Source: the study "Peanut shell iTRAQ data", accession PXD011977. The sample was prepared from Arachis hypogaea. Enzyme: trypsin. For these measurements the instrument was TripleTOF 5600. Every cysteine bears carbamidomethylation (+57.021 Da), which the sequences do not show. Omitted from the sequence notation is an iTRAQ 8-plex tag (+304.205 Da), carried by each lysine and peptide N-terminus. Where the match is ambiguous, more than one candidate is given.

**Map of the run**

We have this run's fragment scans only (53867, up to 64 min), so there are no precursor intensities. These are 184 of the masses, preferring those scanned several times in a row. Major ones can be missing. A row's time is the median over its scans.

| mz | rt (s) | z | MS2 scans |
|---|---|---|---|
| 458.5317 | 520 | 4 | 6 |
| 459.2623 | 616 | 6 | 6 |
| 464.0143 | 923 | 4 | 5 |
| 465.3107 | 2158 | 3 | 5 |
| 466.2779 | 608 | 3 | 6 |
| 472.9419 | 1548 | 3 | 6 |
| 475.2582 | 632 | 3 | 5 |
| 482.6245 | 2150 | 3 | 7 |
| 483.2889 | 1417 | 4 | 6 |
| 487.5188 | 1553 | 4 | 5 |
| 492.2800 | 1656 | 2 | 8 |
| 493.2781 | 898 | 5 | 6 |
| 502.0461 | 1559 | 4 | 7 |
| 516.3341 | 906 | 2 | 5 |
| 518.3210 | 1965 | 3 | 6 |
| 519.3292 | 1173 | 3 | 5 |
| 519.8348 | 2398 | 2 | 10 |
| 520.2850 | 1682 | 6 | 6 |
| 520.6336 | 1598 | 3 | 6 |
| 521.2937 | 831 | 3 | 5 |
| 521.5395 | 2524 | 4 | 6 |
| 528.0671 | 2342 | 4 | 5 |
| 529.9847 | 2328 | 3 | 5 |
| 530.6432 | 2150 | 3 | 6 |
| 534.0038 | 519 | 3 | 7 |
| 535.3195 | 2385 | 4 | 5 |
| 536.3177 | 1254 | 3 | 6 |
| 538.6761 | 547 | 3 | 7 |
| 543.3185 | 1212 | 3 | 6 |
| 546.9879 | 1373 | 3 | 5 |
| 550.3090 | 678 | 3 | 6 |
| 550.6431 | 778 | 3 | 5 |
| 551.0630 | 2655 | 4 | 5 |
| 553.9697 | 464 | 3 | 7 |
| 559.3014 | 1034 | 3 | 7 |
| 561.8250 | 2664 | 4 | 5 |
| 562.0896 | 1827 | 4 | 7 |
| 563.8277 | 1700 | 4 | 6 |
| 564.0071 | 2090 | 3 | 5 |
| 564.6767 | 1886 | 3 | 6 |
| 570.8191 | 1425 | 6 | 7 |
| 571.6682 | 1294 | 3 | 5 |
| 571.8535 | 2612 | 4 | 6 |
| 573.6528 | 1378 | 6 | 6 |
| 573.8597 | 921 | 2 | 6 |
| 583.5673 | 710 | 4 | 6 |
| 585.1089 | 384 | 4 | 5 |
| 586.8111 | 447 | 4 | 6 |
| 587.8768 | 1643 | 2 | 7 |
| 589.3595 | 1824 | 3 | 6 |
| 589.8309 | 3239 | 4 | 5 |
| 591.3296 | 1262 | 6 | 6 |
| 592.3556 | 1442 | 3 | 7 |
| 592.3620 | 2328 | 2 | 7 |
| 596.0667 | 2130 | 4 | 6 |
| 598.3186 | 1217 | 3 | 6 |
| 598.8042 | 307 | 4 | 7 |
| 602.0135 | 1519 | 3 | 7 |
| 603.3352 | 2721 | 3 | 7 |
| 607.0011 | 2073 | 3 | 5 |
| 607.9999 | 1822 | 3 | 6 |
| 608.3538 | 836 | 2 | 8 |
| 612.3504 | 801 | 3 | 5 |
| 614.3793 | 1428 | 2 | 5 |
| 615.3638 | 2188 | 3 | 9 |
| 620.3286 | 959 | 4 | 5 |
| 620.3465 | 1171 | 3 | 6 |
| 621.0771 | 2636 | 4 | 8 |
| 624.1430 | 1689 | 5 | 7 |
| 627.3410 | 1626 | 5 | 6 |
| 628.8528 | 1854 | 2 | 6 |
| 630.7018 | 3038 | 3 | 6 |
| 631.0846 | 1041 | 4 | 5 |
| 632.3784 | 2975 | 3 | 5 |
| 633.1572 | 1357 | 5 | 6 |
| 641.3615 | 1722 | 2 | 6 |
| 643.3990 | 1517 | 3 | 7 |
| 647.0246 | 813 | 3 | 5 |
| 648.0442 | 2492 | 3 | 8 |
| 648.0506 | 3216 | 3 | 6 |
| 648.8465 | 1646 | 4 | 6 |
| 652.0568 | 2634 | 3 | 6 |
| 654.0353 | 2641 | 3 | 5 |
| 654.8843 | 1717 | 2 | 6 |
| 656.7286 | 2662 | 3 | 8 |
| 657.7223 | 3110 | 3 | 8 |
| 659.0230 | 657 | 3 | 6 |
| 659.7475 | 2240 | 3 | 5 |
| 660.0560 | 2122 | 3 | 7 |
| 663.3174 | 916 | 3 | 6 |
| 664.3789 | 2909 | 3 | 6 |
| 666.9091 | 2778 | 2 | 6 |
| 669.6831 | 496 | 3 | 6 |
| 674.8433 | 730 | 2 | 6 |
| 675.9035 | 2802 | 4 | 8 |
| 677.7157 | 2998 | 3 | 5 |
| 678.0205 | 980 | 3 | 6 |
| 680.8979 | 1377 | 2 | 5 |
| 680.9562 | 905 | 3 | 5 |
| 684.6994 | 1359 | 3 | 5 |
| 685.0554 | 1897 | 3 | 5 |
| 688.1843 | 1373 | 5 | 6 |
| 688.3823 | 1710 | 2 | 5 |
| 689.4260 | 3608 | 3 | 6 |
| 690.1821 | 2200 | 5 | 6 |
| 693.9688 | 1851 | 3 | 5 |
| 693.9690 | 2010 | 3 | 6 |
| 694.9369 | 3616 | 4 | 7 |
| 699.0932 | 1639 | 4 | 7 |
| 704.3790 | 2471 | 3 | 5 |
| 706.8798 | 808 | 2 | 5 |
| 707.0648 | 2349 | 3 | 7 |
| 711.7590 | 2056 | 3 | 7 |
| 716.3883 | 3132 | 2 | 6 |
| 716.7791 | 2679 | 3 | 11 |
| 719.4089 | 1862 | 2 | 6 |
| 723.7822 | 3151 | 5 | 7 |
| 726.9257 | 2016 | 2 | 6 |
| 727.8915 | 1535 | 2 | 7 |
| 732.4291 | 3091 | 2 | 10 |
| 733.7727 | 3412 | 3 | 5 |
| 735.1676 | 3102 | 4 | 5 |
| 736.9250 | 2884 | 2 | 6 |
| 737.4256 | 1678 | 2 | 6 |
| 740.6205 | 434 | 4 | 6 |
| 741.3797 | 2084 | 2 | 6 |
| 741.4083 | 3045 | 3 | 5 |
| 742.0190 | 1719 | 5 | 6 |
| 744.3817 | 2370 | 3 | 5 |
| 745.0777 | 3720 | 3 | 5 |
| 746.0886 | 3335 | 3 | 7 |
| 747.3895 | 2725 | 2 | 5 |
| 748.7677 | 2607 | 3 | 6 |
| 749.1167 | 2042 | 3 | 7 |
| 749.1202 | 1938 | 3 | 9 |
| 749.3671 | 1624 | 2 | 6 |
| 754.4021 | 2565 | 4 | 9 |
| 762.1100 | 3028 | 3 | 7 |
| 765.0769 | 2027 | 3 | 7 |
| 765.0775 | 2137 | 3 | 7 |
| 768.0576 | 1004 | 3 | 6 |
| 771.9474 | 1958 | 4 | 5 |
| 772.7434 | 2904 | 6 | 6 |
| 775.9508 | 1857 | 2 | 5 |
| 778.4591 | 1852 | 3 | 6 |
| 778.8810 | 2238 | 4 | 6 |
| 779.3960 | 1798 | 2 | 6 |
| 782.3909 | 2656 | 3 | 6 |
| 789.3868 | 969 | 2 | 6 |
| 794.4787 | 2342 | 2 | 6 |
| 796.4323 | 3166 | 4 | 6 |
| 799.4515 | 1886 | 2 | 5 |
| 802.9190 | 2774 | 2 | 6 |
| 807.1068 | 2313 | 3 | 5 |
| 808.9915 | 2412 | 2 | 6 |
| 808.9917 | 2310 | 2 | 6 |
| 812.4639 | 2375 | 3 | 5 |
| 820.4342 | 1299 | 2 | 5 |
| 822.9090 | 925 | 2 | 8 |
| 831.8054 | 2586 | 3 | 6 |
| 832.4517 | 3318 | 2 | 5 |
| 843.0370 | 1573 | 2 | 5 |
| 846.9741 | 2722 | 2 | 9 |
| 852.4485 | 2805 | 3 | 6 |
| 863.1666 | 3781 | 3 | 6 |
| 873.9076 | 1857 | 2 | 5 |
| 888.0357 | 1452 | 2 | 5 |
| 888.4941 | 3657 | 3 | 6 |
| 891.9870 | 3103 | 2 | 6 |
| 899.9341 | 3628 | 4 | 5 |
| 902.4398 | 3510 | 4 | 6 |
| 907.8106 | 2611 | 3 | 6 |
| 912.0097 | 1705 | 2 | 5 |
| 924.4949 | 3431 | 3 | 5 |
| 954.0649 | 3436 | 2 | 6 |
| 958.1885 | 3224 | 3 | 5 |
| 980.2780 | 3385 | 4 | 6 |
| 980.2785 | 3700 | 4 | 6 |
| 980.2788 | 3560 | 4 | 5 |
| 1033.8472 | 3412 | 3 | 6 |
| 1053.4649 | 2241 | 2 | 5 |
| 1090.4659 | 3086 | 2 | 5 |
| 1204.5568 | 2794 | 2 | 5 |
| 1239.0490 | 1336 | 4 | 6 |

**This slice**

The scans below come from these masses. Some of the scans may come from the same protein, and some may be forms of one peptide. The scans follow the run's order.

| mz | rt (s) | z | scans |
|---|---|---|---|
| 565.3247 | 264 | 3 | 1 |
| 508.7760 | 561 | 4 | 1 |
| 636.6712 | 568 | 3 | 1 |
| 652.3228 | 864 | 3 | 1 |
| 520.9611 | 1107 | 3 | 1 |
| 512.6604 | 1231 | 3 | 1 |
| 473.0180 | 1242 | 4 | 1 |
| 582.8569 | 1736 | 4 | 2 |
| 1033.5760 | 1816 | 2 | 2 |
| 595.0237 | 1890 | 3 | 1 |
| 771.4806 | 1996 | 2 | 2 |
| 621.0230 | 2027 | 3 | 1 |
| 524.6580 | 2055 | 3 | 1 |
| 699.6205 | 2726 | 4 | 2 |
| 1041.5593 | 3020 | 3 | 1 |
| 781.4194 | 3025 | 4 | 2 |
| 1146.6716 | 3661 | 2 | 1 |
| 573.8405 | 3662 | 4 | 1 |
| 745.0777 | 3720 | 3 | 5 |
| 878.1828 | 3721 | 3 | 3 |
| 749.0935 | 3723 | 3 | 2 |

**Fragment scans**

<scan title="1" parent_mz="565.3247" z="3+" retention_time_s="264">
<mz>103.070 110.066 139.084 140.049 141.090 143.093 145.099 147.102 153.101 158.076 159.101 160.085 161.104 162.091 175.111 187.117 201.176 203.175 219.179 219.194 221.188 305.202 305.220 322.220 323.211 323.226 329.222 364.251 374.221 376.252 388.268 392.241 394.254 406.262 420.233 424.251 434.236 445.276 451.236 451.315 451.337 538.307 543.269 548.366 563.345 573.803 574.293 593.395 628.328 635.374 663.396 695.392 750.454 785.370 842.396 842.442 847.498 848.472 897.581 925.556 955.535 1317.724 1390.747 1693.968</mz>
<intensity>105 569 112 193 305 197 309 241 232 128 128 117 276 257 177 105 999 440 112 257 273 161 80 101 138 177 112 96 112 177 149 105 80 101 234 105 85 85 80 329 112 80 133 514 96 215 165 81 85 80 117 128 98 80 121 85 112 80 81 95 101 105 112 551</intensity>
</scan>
Assigned peaks: [(451.315, "y1"), (548.366, "y2"), (663.396, "y3"), (376.252, "b1"), (847.498, "b5"), (424.251, "b5++"), (573.803, "b8++"), (1693.968, "precursor")]
Hits: {"ATVRDPSDPK": "60%"}

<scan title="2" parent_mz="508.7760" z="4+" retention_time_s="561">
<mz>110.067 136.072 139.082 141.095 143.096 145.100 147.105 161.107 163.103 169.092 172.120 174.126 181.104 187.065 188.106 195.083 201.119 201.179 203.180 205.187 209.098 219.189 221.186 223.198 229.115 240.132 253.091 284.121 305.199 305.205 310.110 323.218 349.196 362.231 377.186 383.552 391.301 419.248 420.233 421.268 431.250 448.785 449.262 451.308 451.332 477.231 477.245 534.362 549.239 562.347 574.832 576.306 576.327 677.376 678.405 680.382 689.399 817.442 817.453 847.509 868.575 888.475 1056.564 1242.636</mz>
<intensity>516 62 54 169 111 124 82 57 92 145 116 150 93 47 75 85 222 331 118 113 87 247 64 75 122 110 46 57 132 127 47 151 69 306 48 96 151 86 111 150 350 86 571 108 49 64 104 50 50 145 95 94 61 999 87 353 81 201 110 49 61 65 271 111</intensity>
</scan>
Assigned peaks: [(680.382, "y4"), (817.442, "y5"), (888.475, "y6"), (1056.564, "y8"), (1242.636, "y10"), (362.231, "b1"), (449.262, "b2"), (562.347, "b3"), (677.376, "b4"), (431.250, "b2-H2O"), (421.268, "a2"), (240.132, "internal PAA"), (284.121, "internal GEP"), (310.110, "internal HGD"), (549.239, "internal PAAHGD")]
Hits: {"GSIDIGEPAAHGDGK": "99%"}

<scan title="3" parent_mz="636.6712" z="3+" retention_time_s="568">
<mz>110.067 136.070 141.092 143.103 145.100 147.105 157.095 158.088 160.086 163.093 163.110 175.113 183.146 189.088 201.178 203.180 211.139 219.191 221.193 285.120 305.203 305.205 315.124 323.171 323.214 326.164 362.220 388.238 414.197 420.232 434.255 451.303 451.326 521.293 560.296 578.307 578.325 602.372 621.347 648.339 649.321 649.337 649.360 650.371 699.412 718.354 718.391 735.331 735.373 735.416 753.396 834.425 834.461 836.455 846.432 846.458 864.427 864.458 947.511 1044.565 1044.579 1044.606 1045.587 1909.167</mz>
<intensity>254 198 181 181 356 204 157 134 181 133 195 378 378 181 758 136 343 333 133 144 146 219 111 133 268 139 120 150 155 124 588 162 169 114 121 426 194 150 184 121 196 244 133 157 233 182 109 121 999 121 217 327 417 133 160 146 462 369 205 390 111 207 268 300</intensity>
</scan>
Assigned peaks: [(648.339, "y6"), (735.373, "y7"), (834.425, "y8"), (947.511, "y9"), (1044.565, "y10"), (434.255, "b1"), (521.293, "b2"), (578.307, "b3"), (649.337, "b4"), (864.427, "b6"), (560.296, "b3-H2O"), (718.354, "b5-H2O"), (846.432, "b6-H2O"), (621.347, "a4")]
Hits: {"ESGASQPLVSSSAVER": "99%"}

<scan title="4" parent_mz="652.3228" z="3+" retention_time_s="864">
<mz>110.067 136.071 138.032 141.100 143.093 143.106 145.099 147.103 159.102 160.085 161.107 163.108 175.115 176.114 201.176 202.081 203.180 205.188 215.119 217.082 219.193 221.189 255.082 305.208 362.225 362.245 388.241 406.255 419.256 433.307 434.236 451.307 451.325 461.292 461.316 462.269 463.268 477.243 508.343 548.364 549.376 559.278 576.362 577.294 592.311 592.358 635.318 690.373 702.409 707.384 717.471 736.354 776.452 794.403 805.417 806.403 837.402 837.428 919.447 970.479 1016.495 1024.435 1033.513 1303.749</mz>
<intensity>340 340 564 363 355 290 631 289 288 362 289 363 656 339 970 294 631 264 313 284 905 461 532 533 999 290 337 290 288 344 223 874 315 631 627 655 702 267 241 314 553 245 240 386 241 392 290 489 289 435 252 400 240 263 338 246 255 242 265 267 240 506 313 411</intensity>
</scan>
Assigned peaks: [(462.269, "y4"), (577.294, "y5"), (690.373, "y6"), (805.417, "y7"), (919.447, "y8"), (794.403, "b5"), (559.278, "y5-H2O"), (433.307, "a2")]
Hits: {"GVMDSQNNDLDSVTR": "90%"}

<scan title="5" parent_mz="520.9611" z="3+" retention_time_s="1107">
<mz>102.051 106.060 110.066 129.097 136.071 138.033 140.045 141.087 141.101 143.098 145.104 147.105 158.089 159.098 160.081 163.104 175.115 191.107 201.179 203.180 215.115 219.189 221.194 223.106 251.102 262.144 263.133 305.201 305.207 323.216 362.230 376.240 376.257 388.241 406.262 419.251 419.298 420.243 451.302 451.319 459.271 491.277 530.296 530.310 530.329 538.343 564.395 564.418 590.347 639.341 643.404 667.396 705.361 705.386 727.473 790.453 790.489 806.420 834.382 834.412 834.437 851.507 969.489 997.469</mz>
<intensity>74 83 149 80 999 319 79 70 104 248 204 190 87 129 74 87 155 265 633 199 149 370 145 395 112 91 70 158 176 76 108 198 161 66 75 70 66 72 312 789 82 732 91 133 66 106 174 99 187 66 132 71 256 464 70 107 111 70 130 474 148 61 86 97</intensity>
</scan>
Assigned peaks: [(451.319, "y1"), (564.395, "y2"), (727.473, "y3"), (376.257, "b1"), (491.277, "b2"), (590.347, "b3"), (705.361, "b4"), (834.412, "b5"), (997.469, "b6"), (420.243, "y4-NH3++"), (806.420, "a5"), (969.489, "a6")]
Hits: {"ADVDEYLK": "99%"}

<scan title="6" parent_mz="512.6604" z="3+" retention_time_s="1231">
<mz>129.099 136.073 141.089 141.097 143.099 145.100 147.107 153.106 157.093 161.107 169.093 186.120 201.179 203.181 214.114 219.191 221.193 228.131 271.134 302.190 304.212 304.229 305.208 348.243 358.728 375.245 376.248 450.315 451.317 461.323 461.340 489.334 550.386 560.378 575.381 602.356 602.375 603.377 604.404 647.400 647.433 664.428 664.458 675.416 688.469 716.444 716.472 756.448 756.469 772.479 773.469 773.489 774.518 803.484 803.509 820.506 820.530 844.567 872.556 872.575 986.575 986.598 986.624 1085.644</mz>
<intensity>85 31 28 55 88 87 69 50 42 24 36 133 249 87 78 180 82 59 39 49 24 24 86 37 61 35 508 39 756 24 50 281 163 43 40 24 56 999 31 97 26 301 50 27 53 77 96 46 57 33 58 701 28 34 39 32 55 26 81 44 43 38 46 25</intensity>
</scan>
Assigned peaks: [(451.317, "y1"), (550.386, "y2"), (664.428, "y3"), (820.530, "y5"), (376.248, "b1"), (489.334, "b2"), (603.377, "b3"), (716.472, "b4"), (773.489, "b5"), (872.556, "b6"), (986.598, "b7"), (1085.644, "b8"), (647.400, "y3-NH3"), (803.484, "y5-NH3"), (756.448, "b5-NH3"), (461.340, "a2"), (575.381, "a3"), (688.469, "a4")]
Hits: {"ALNLGVNVK": "99%"}

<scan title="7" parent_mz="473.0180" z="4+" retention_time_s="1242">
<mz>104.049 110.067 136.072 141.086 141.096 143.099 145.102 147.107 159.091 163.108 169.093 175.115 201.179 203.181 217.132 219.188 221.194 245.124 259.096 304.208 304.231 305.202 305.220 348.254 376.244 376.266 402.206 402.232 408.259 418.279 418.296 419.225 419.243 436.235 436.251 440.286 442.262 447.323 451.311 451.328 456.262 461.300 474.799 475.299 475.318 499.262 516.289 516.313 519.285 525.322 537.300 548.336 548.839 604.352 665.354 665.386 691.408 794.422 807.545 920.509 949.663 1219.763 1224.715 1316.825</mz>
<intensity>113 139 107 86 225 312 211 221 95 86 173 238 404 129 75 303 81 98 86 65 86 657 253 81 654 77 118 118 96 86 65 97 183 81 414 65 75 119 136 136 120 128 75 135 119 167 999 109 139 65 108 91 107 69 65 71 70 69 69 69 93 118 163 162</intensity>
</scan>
Assigned peaks: [(419.243, "y3"), (516.289, "y4"), (474.799, "y5++"), (548.336, "y6++"), (1224.715, "y7"), (436.251, "b1"), (537.300, "b2"), (665.354, "b3"), (402.206, "y3-NH3"), (499.262, "y4-NH3"), (604.352, "y7-NH3++"), (519.285, "b2-H2O"), (408.259, "a1"), (548.839, "y6++ isotope")]
Hits: {"MTQEFKPPFR": "99%"}

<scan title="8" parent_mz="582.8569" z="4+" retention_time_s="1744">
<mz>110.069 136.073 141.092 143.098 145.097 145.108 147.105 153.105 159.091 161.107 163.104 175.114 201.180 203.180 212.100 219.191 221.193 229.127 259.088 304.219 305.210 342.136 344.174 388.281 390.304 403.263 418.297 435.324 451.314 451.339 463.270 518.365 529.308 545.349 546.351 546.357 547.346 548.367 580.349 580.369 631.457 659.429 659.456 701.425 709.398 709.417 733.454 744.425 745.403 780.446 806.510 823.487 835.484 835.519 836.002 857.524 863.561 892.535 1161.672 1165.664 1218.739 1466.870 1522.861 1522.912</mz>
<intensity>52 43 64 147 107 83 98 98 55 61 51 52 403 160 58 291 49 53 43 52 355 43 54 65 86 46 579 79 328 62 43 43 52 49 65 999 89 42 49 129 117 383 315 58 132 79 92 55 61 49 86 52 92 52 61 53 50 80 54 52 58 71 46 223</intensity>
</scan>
Assigned peaks: [(451.314, "y1"), (580.369, "y2"), (709.398, "y3"), (733.454, "y7++"), (1522.912, "y8"), (835.484, "y9++"), (418.297, "b1"), (546.357, "b2"), (659.429, "b3"), (806.510, "b4"), (390.304, "a1"), (518.365, "a2"), (701.425, "internal GPNK")]
Hits: {"LQIFGPNKLEEK": "99%"}

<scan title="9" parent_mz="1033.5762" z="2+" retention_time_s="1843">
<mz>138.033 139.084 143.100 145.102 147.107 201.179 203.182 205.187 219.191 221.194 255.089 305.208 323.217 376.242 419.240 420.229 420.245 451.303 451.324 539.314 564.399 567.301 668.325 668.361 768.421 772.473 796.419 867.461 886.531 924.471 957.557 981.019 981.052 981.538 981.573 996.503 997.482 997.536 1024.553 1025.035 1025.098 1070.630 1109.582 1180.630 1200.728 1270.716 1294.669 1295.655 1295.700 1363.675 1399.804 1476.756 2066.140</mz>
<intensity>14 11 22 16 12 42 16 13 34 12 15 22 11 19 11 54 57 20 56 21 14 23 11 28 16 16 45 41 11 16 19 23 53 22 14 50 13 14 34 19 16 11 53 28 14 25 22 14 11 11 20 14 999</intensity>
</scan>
Assigned peaks: [(772.473, "y6"), (957.557, "y8"), (1070.630, "y9"), (539.314, "b2"), (996.503, "b6"), (1109.582, "b7"), (1180.630, "b8"), (1294.669, "b9"), (1024.553, "precursor-H2O++"), (1025.035, "precursor-NH3++")]
Hits: {"AYTPVCIANHIHLPR": "90%"}

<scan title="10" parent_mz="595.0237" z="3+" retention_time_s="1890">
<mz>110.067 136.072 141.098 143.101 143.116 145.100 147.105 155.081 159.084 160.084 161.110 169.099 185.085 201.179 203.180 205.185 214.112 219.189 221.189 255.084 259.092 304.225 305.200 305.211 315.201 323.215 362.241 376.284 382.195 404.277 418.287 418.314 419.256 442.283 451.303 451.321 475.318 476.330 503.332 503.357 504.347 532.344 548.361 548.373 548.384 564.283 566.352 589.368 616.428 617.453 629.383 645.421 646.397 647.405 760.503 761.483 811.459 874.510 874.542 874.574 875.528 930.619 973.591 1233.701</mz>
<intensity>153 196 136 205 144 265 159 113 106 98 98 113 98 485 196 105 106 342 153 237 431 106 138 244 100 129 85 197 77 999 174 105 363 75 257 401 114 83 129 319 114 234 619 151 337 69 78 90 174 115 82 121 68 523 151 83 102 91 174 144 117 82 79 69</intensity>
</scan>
Assigned peaks: [(451.321, "y1"), (548.373, "y2"), (404.277, "b1"), (503.357, "b2"), (647.405, "b4"), (874.542, "b6"), (973.591, "b7"), (629.383, "b4-H2O"), (376.284, "a1"), (305.211, "whole tag")]
Hits: {"VVSGINVFDPK": "99%"}

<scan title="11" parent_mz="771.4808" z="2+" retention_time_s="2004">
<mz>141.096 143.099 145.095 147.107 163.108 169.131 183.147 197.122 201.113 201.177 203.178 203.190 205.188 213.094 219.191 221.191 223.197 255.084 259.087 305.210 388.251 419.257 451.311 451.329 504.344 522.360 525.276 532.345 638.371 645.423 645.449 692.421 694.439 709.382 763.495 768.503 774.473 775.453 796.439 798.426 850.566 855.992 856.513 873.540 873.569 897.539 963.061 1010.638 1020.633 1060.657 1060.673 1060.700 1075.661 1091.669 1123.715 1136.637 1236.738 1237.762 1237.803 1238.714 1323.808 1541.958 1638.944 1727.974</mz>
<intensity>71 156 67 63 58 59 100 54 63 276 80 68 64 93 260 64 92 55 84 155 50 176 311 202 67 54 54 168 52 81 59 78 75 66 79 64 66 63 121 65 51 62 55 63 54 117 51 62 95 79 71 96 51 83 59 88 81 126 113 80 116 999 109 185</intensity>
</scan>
Assigned peaks: [(451.311, "y1"), (522.360, "y2"), (768.503, "y4"), (897.539, "y5"), (1010.638, "y6"), (1123.715, "y7"), (419.257, "b1"), (532.345, "b2"), (645.423, "b3"), (774.473, "b4"), (873.540, "b5"), (1091.669, "b7"), (856.513, "b5-NH3"), (504.344, "a2"), (1541.958, "precursor")]
Hits: {"NLIEVFAK": "99%"}

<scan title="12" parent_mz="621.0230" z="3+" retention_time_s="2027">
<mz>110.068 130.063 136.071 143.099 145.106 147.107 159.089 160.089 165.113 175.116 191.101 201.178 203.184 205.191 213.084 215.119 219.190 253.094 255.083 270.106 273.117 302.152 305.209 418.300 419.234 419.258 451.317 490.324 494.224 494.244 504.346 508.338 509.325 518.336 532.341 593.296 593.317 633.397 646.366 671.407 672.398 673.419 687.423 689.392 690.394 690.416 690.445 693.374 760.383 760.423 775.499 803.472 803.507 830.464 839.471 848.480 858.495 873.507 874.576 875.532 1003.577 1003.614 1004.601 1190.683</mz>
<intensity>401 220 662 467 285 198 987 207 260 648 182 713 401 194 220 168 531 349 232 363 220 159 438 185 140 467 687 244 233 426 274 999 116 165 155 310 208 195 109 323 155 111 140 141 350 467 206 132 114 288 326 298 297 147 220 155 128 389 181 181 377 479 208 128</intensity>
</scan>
Assigned peaks: [(451.317, "y1"), (508.338, "y2"), (671.407, "y3"), (419.258, "b1"), (532.341, "b2"), (633.397, "b3"), (690.416, "b4"), (803.507, "b5"), (1003.577, "b7"), (672.398, "b4-H2O"), (504.346, "a2"), (775.499, "a5")]
Hits: {"NLTGLAEWYGK selected as M+1": "99%"}

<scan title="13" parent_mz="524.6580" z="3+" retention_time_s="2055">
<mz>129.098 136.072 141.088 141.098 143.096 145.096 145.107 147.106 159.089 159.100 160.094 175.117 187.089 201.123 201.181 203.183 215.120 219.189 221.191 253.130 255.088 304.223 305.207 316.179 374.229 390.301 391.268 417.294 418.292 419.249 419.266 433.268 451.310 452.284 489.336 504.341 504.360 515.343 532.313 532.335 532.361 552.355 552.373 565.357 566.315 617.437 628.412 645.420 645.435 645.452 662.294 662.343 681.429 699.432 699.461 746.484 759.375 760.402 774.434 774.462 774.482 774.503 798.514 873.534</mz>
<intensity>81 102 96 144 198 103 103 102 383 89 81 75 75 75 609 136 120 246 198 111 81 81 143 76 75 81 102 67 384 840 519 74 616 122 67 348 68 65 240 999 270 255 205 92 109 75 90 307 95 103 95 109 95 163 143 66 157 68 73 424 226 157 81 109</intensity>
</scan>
Assigned peaks: [(451.310, "y1"), (552.373, "y2"), (699.432, "y3"), (798.514, "y4"), (419.249, "b1"), (532.335, "b2"), (645.420, "b3"), (774.462, "b4"), (873.534, "b5"), (681.429, "y3-H2O"), (391.268, "a1"), (504.341, "a2"), (617.437, "a3")]
Hits: {"NLIEVFTK": "99%"}

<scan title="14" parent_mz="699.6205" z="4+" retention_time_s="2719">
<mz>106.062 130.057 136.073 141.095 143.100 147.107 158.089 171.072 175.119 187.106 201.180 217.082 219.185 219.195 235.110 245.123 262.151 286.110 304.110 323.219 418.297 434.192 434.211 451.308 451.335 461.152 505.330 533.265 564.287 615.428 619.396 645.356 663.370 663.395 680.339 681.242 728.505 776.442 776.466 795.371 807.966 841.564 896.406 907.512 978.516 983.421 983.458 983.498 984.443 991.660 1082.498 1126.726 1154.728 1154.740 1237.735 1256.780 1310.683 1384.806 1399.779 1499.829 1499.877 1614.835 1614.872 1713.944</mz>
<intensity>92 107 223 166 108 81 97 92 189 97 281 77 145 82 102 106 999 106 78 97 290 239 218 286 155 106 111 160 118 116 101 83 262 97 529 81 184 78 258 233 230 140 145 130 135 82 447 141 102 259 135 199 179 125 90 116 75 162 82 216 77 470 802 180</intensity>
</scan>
Assigned peaks: nothing assigned
Hits: unknown

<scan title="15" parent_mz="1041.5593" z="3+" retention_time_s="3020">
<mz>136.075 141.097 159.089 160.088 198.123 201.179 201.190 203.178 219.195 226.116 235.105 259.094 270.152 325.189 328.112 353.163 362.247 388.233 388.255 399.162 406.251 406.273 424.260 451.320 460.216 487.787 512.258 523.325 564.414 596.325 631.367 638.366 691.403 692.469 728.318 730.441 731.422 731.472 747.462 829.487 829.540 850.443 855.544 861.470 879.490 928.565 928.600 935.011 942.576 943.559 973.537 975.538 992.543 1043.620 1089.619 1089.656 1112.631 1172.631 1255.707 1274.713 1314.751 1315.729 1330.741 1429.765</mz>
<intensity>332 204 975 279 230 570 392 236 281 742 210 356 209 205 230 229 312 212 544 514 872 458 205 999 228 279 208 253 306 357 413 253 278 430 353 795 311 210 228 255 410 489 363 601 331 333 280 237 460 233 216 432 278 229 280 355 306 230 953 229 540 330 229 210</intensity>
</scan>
Assigned peaks: [(451.320, "y1"), (692.469, "y3"), (1089.619, "y6"), (1314.751, "y8"), (1429.765, "y9"), (631.367, "b3"), (730.441, "b4"), (928.565, "b6"), (1043.620, "b7"), (1172.631, "b8"), (1255.707, "b9-H2O"), (325.189, "internal PQV"), (460.216, "internal PQFS"), (523.325, "internal PQVVV"), (136.075, "immonium Y"), (159.089, "immonium W")]
Hits: {"TPQVVVDETWFSDPQFSYQLK": "99%"}

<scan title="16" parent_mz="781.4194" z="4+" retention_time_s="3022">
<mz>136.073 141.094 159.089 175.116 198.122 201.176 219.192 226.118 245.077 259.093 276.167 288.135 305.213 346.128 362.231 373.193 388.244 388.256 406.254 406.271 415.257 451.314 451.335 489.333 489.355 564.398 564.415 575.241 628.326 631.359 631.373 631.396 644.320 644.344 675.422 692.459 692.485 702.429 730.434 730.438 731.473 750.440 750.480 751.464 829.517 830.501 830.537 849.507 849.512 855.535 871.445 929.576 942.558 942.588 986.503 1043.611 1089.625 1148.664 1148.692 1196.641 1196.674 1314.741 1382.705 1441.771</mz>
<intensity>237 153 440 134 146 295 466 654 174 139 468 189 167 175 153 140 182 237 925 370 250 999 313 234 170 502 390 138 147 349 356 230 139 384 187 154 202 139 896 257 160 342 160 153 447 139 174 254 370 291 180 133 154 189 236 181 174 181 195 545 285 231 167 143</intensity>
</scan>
Same neutral mass as scan 15, in a different charge state and at about the same time. The peaks in common include scan 15's b3, b4, b7, y1, y3, y6 and y8.
Assigned peaks: [(451.314, "y1"), (564.398, "y2"), (692.459, "y3"), (855.535, "y4"), (942.558, "y5"), (1089.625, "y6"), (1314.741, "y8"), (406.254, "b1"), (631.373, "b3"), (730.438, "b4"), (829.517, "b5"), (1043.611, "b7"), (675.422, "y3-NH3"), (1441.771, "b10-H2O"), (346.128, "internal DET"), (136.073, "immonium Y"), (159.089, "immonium W"), (305.213, "whole tag")]
Hits: {"TPQVVVDETWFSDPQFSYQLK": "99%"}

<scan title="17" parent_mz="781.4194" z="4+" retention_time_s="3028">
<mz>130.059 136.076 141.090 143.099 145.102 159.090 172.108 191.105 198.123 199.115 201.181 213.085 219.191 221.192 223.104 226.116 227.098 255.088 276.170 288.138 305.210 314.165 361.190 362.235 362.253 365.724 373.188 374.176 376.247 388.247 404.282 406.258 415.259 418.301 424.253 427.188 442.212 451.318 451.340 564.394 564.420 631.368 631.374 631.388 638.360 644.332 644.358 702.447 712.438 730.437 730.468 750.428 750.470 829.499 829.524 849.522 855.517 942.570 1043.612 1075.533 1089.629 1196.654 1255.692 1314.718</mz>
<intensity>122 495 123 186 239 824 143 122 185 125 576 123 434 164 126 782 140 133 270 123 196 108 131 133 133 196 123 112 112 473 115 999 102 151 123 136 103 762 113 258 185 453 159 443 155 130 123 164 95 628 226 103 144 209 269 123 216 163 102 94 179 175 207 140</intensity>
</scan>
The same precursor as scan 16 and at about the same time. The peaks in common include scan 16's b5, b7, y1, y2, y4, y5, y6 and y8.
Assigned peaks: [(451.318, "y1"), (564.394, "y2"), (855.517, "y4"), (942.570, "y5"), (1089.629, "y6"), (1314.718, "y8"), (406.258, "b1"), (631.374, "b3"), (730.437, "b4"), (829.499, "b5"), (1043.612, "b7"), (712.438, "b4-H2O"), (1255.692, "b9-H2O"), (373.188, "internal PQF"), (424.253, "internal PQVV"), (136.076, "immonium Y"), (159.090, "immonium W"), (305.210, "whole tag")]
Hits: {"TPQVVVDETWFSDPQFSYQLK": "99%"}

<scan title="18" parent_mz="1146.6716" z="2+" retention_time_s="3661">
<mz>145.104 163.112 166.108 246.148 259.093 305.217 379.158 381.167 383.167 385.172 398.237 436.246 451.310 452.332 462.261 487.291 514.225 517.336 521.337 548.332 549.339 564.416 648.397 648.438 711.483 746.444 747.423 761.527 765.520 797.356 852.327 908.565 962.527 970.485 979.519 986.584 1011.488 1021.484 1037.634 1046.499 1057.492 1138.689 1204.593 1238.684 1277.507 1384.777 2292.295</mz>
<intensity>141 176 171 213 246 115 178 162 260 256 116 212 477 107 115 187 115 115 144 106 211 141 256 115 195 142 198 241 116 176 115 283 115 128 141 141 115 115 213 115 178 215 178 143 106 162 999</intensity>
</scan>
Assigned peaks: [(451.310, "y1"), (711.483, "y3"), (986.584, "y6"), (1384.777, "y10"), (436.246, "b1"), (549.339, "b2"), (648.397, "b3"), (908.565, "b5"), (1238.684, "y9-NH3"), (521.337, "a2")]
Hits: {"MLVLFETPAGFALFK": "99%"}

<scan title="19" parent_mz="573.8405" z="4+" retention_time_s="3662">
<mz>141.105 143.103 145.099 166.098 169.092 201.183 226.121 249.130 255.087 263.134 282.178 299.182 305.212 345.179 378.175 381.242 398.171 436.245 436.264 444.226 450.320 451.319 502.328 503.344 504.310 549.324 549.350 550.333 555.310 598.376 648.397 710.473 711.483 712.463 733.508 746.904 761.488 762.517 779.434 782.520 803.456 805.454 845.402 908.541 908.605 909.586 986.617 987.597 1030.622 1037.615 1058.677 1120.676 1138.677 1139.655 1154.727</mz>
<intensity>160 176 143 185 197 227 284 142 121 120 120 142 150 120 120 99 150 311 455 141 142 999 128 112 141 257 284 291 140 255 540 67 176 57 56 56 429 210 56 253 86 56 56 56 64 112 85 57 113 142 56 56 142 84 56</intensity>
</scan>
The same neutral mass as scan 18, at another charge and at about the same time. Recurring here: that scan's b1, b3, y1 and y3.
Assigned peaks: [(451.319, "y1"), (598.376, "y2"), (711.483, "y3"), (782.520, "y4"), (986.617, "y6"), (436.245, "b1"), (648.397, "b3"), (761.488, "b4"), (908.541, "b5"), (1037.615, "b6"), (226.121, "internal PAG"), (444.226, "internal PAGFA"), (305.212, "whole tag")]
Hits: {"MLVLFETPAGFALFK": "99%"}

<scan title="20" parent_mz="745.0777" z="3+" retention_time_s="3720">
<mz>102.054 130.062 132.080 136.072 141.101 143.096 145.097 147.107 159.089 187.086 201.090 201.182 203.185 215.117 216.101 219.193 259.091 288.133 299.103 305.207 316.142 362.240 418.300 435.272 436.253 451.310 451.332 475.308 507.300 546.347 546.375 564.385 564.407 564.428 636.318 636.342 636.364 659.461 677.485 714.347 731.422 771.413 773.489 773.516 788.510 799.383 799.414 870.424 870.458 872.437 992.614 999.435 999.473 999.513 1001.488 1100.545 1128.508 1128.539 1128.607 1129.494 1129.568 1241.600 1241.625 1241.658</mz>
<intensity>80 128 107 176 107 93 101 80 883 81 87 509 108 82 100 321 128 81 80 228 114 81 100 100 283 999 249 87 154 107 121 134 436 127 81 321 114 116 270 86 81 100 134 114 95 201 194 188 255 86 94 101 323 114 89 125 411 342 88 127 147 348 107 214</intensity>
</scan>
Assigned peaks: [(451.310, "y1"), (564.407, "y2"), (677.485, "y3"), (992.614, "y5"), (436.253, "b1"), (507.300, "b2"), (636.342, "b3"), (799.383, "b4"), (870.424, "b5"), (999.473, "b6"), (1128.508, "b7"), (1241.600, "b8"), (788.510, "y4-H2O"), (259.091, "internal EE"), (102.054, "immonium E"), (159.089, "immonium W")]
Hits: {"MAEYAEELWELLK": "99%"}

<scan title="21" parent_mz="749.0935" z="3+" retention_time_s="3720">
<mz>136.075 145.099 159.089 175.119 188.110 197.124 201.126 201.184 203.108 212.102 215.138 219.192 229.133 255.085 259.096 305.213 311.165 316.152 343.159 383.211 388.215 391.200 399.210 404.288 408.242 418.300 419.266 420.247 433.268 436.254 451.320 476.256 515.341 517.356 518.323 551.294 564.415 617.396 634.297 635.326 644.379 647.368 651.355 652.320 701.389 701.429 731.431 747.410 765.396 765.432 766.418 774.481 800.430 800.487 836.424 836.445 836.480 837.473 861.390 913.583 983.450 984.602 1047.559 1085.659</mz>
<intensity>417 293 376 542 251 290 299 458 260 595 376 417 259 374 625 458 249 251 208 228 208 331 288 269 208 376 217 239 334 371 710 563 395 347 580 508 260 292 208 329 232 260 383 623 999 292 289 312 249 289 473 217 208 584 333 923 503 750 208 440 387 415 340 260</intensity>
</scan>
Assigned peaks: [(175.119, "y1"), (644.379, "y6"), (701.389, "y7"), (984.602, "y10"), (436.254, "b1"), (652.320, "b3"), (836.445, "b5"), (1047.559, "b7"), (229.133, "y2-NH3"), (747.410, "b4-H2O"), (305.213, "whole tag")]
Hits: {"MN(+0.98)TIAPNLTALVGELVGAR": "70%"}

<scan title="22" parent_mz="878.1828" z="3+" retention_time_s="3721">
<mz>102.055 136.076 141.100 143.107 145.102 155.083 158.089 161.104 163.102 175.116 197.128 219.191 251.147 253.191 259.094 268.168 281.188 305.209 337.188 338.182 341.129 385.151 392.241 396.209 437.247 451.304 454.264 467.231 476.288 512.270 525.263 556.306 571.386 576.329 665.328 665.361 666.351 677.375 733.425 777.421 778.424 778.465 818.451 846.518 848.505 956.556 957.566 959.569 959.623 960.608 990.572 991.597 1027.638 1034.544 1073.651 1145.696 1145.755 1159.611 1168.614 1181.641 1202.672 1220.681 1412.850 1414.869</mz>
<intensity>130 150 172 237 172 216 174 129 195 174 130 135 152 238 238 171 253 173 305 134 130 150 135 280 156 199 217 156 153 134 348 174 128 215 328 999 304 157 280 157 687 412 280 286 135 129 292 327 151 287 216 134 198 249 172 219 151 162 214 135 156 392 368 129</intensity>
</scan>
Assigned peaks: [(175.116, "y1"), (476.288, "y4"), (733.425, "y7"), (846.518, "y8"), (1145.696, "y11"), (1412.850, "y14"), (392.241, "b1"), (665.328, "b4"), (778.424, "b5"), (990.572, "b7"), (1220.681, "b9"), (1202.672, "b9-H2O"), (268.168, "internal PGL"), (454.264, "internal PGLSV"), (102.055, "immonium E")]
Hits: {"SASDIVLTEPGLSVIISAVLTSR": "90%"}

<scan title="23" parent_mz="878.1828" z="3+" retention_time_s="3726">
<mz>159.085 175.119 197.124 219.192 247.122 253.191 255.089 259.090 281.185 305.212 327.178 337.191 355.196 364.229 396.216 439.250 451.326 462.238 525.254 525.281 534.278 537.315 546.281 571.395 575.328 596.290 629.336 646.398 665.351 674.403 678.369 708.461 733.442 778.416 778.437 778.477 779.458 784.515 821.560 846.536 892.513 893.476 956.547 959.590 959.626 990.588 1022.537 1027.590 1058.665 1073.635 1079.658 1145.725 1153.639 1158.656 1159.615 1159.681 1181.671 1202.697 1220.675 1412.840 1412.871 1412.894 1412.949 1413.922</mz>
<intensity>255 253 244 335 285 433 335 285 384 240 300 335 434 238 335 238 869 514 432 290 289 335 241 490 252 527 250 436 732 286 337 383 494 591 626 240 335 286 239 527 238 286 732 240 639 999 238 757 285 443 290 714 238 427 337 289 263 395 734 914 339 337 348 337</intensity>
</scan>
The same precursor as scan 22 and at about the same time. Recurring here: that scan's b5, b7, b9, y1 and y14.
Assigned peaks: [(175.119, "y1"), (646.398, "y6"), (959.590, "y9"), (1058.665, "y10"), (1412.840, "y14"), (665.351, "b4"), (778.416, "b5"), (990.588, "b7"), (1220.675, "b9"), (1073.635, "b8-H2O"), (305.212, "whole tag")]
Hits: {"SASDIVLTEPGLSVIISAVLTSR": "90%"}

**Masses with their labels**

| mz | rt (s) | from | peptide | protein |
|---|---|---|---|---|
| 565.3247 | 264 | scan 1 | ATVRDPSDPK (uncertain) | NAD-dependent epimerase/dehydratase domain-containing protein (A0A445A7F0), if the peptide is right |
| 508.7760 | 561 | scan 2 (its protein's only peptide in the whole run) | GSIDIGEPAAHGDGK | DUF4057 domain-containing protein (A0A445C9H3) (rests on one peptide) |
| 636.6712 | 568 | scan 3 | ESGASQPLVSSSAVER | CCR4-NOT transcription complex subunit (A0A445EHC9) |
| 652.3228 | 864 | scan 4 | GVMDSQNNDLDSVTR | a variant or close relative of CCR4-NOT transcription complex subunit (A0A445EHC9) |
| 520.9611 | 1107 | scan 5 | ADVDEYLK | CCR4-NOT transcription complex subunit (A0A445EHC9) |
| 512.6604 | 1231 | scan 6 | ALNLGVNVK | Plasma membrane ATPase (A0A445DHT1) |
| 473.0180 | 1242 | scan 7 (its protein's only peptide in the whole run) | MTQEFKPPFR | MHD domain-containing protein (A0A445CGF4) (rests on one peptide) |
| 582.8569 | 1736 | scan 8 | LQIFGPNKLEEK | Plasma membrane ATPase (A0A445DHT1) |
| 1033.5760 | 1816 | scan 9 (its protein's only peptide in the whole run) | AYTPVCIANHIHLPR | CCR4-NOT transcription complex subunit (A0A444YRK7) (rests on one peptide) |
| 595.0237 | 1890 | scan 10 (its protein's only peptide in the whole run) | VVSGINVFDPK | Sucrose synthase (A0A445DQ72) (rests on one peptide) |
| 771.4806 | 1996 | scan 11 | NLIEVFAK | a variant or close relative of Plasma membrane ATPase (A0A445DHT1) |
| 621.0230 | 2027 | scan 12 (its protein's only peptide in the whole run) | NLTGLAEWYGK selected as M+1 | Sucrose synthase (A0A445DQ72) (rests on one peptide) |
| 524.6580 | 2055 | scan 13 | NLIEVFTK | Plasma membrane ATPase (A0A445DHT1) |
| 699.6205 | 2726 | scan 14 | unlabelled | - |
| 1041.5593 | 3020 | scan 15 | TPQVVVDETWFSDPQFSYQLK | NAD-dependent epimerase/dehydratase domain-containing protein (A0A445A7F0) |
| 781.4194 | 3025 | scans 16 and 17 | TPQVVVDETWFSDPQFSYQLK | NAD-dependent epimerase/dehydratase domain-containing protein (A0A445A7F0) |
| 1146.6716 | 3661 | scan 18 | MLVLFETPAGFALFK | Nop domain-containing protein (A0A445E2V1) |
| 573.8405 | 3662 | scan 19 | MLVLFETPAGFALFK | Nop domain-containing protein (A0A445E2V1) |
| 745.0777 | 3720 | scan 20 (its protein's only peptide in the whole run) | MAEYAEELWELLK | Ferredoxin--NADP reductase, chloroplastic (A0A445EUV7) (rests on one peptide) |
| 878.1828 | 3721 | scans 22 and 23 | SASDIVLTEPGLSVIISAVLTSR | Plasma membrane ATPase (A0A445DHT1) |
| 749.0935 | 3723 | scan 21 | MN(+0.98)TIAPNLTALVGELVGAR (uncertain) | Nop domain-containing protein (A0A445E2V1), if the peptide is right |

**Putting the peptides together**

- Scans 3, 4 and 5: 3 peptides of CCR4-NOT transcription complex subunit (Ahy_A02g009473, A0A445EHC9) or of its close relatives.
- Scans 6, 8, 11, 13, 22 and 23: 5 peptides of Plasma membrane ATPase (Ahy_A04g020463, A0A445DHT1) or of its close relatives.
- Scans 10 and 12: 2 peptides of Sucrose synthase (Ahy_A03g011257, A0A445DQ72). These scans cover residues 518-528 and 594-604 of its 862 residues.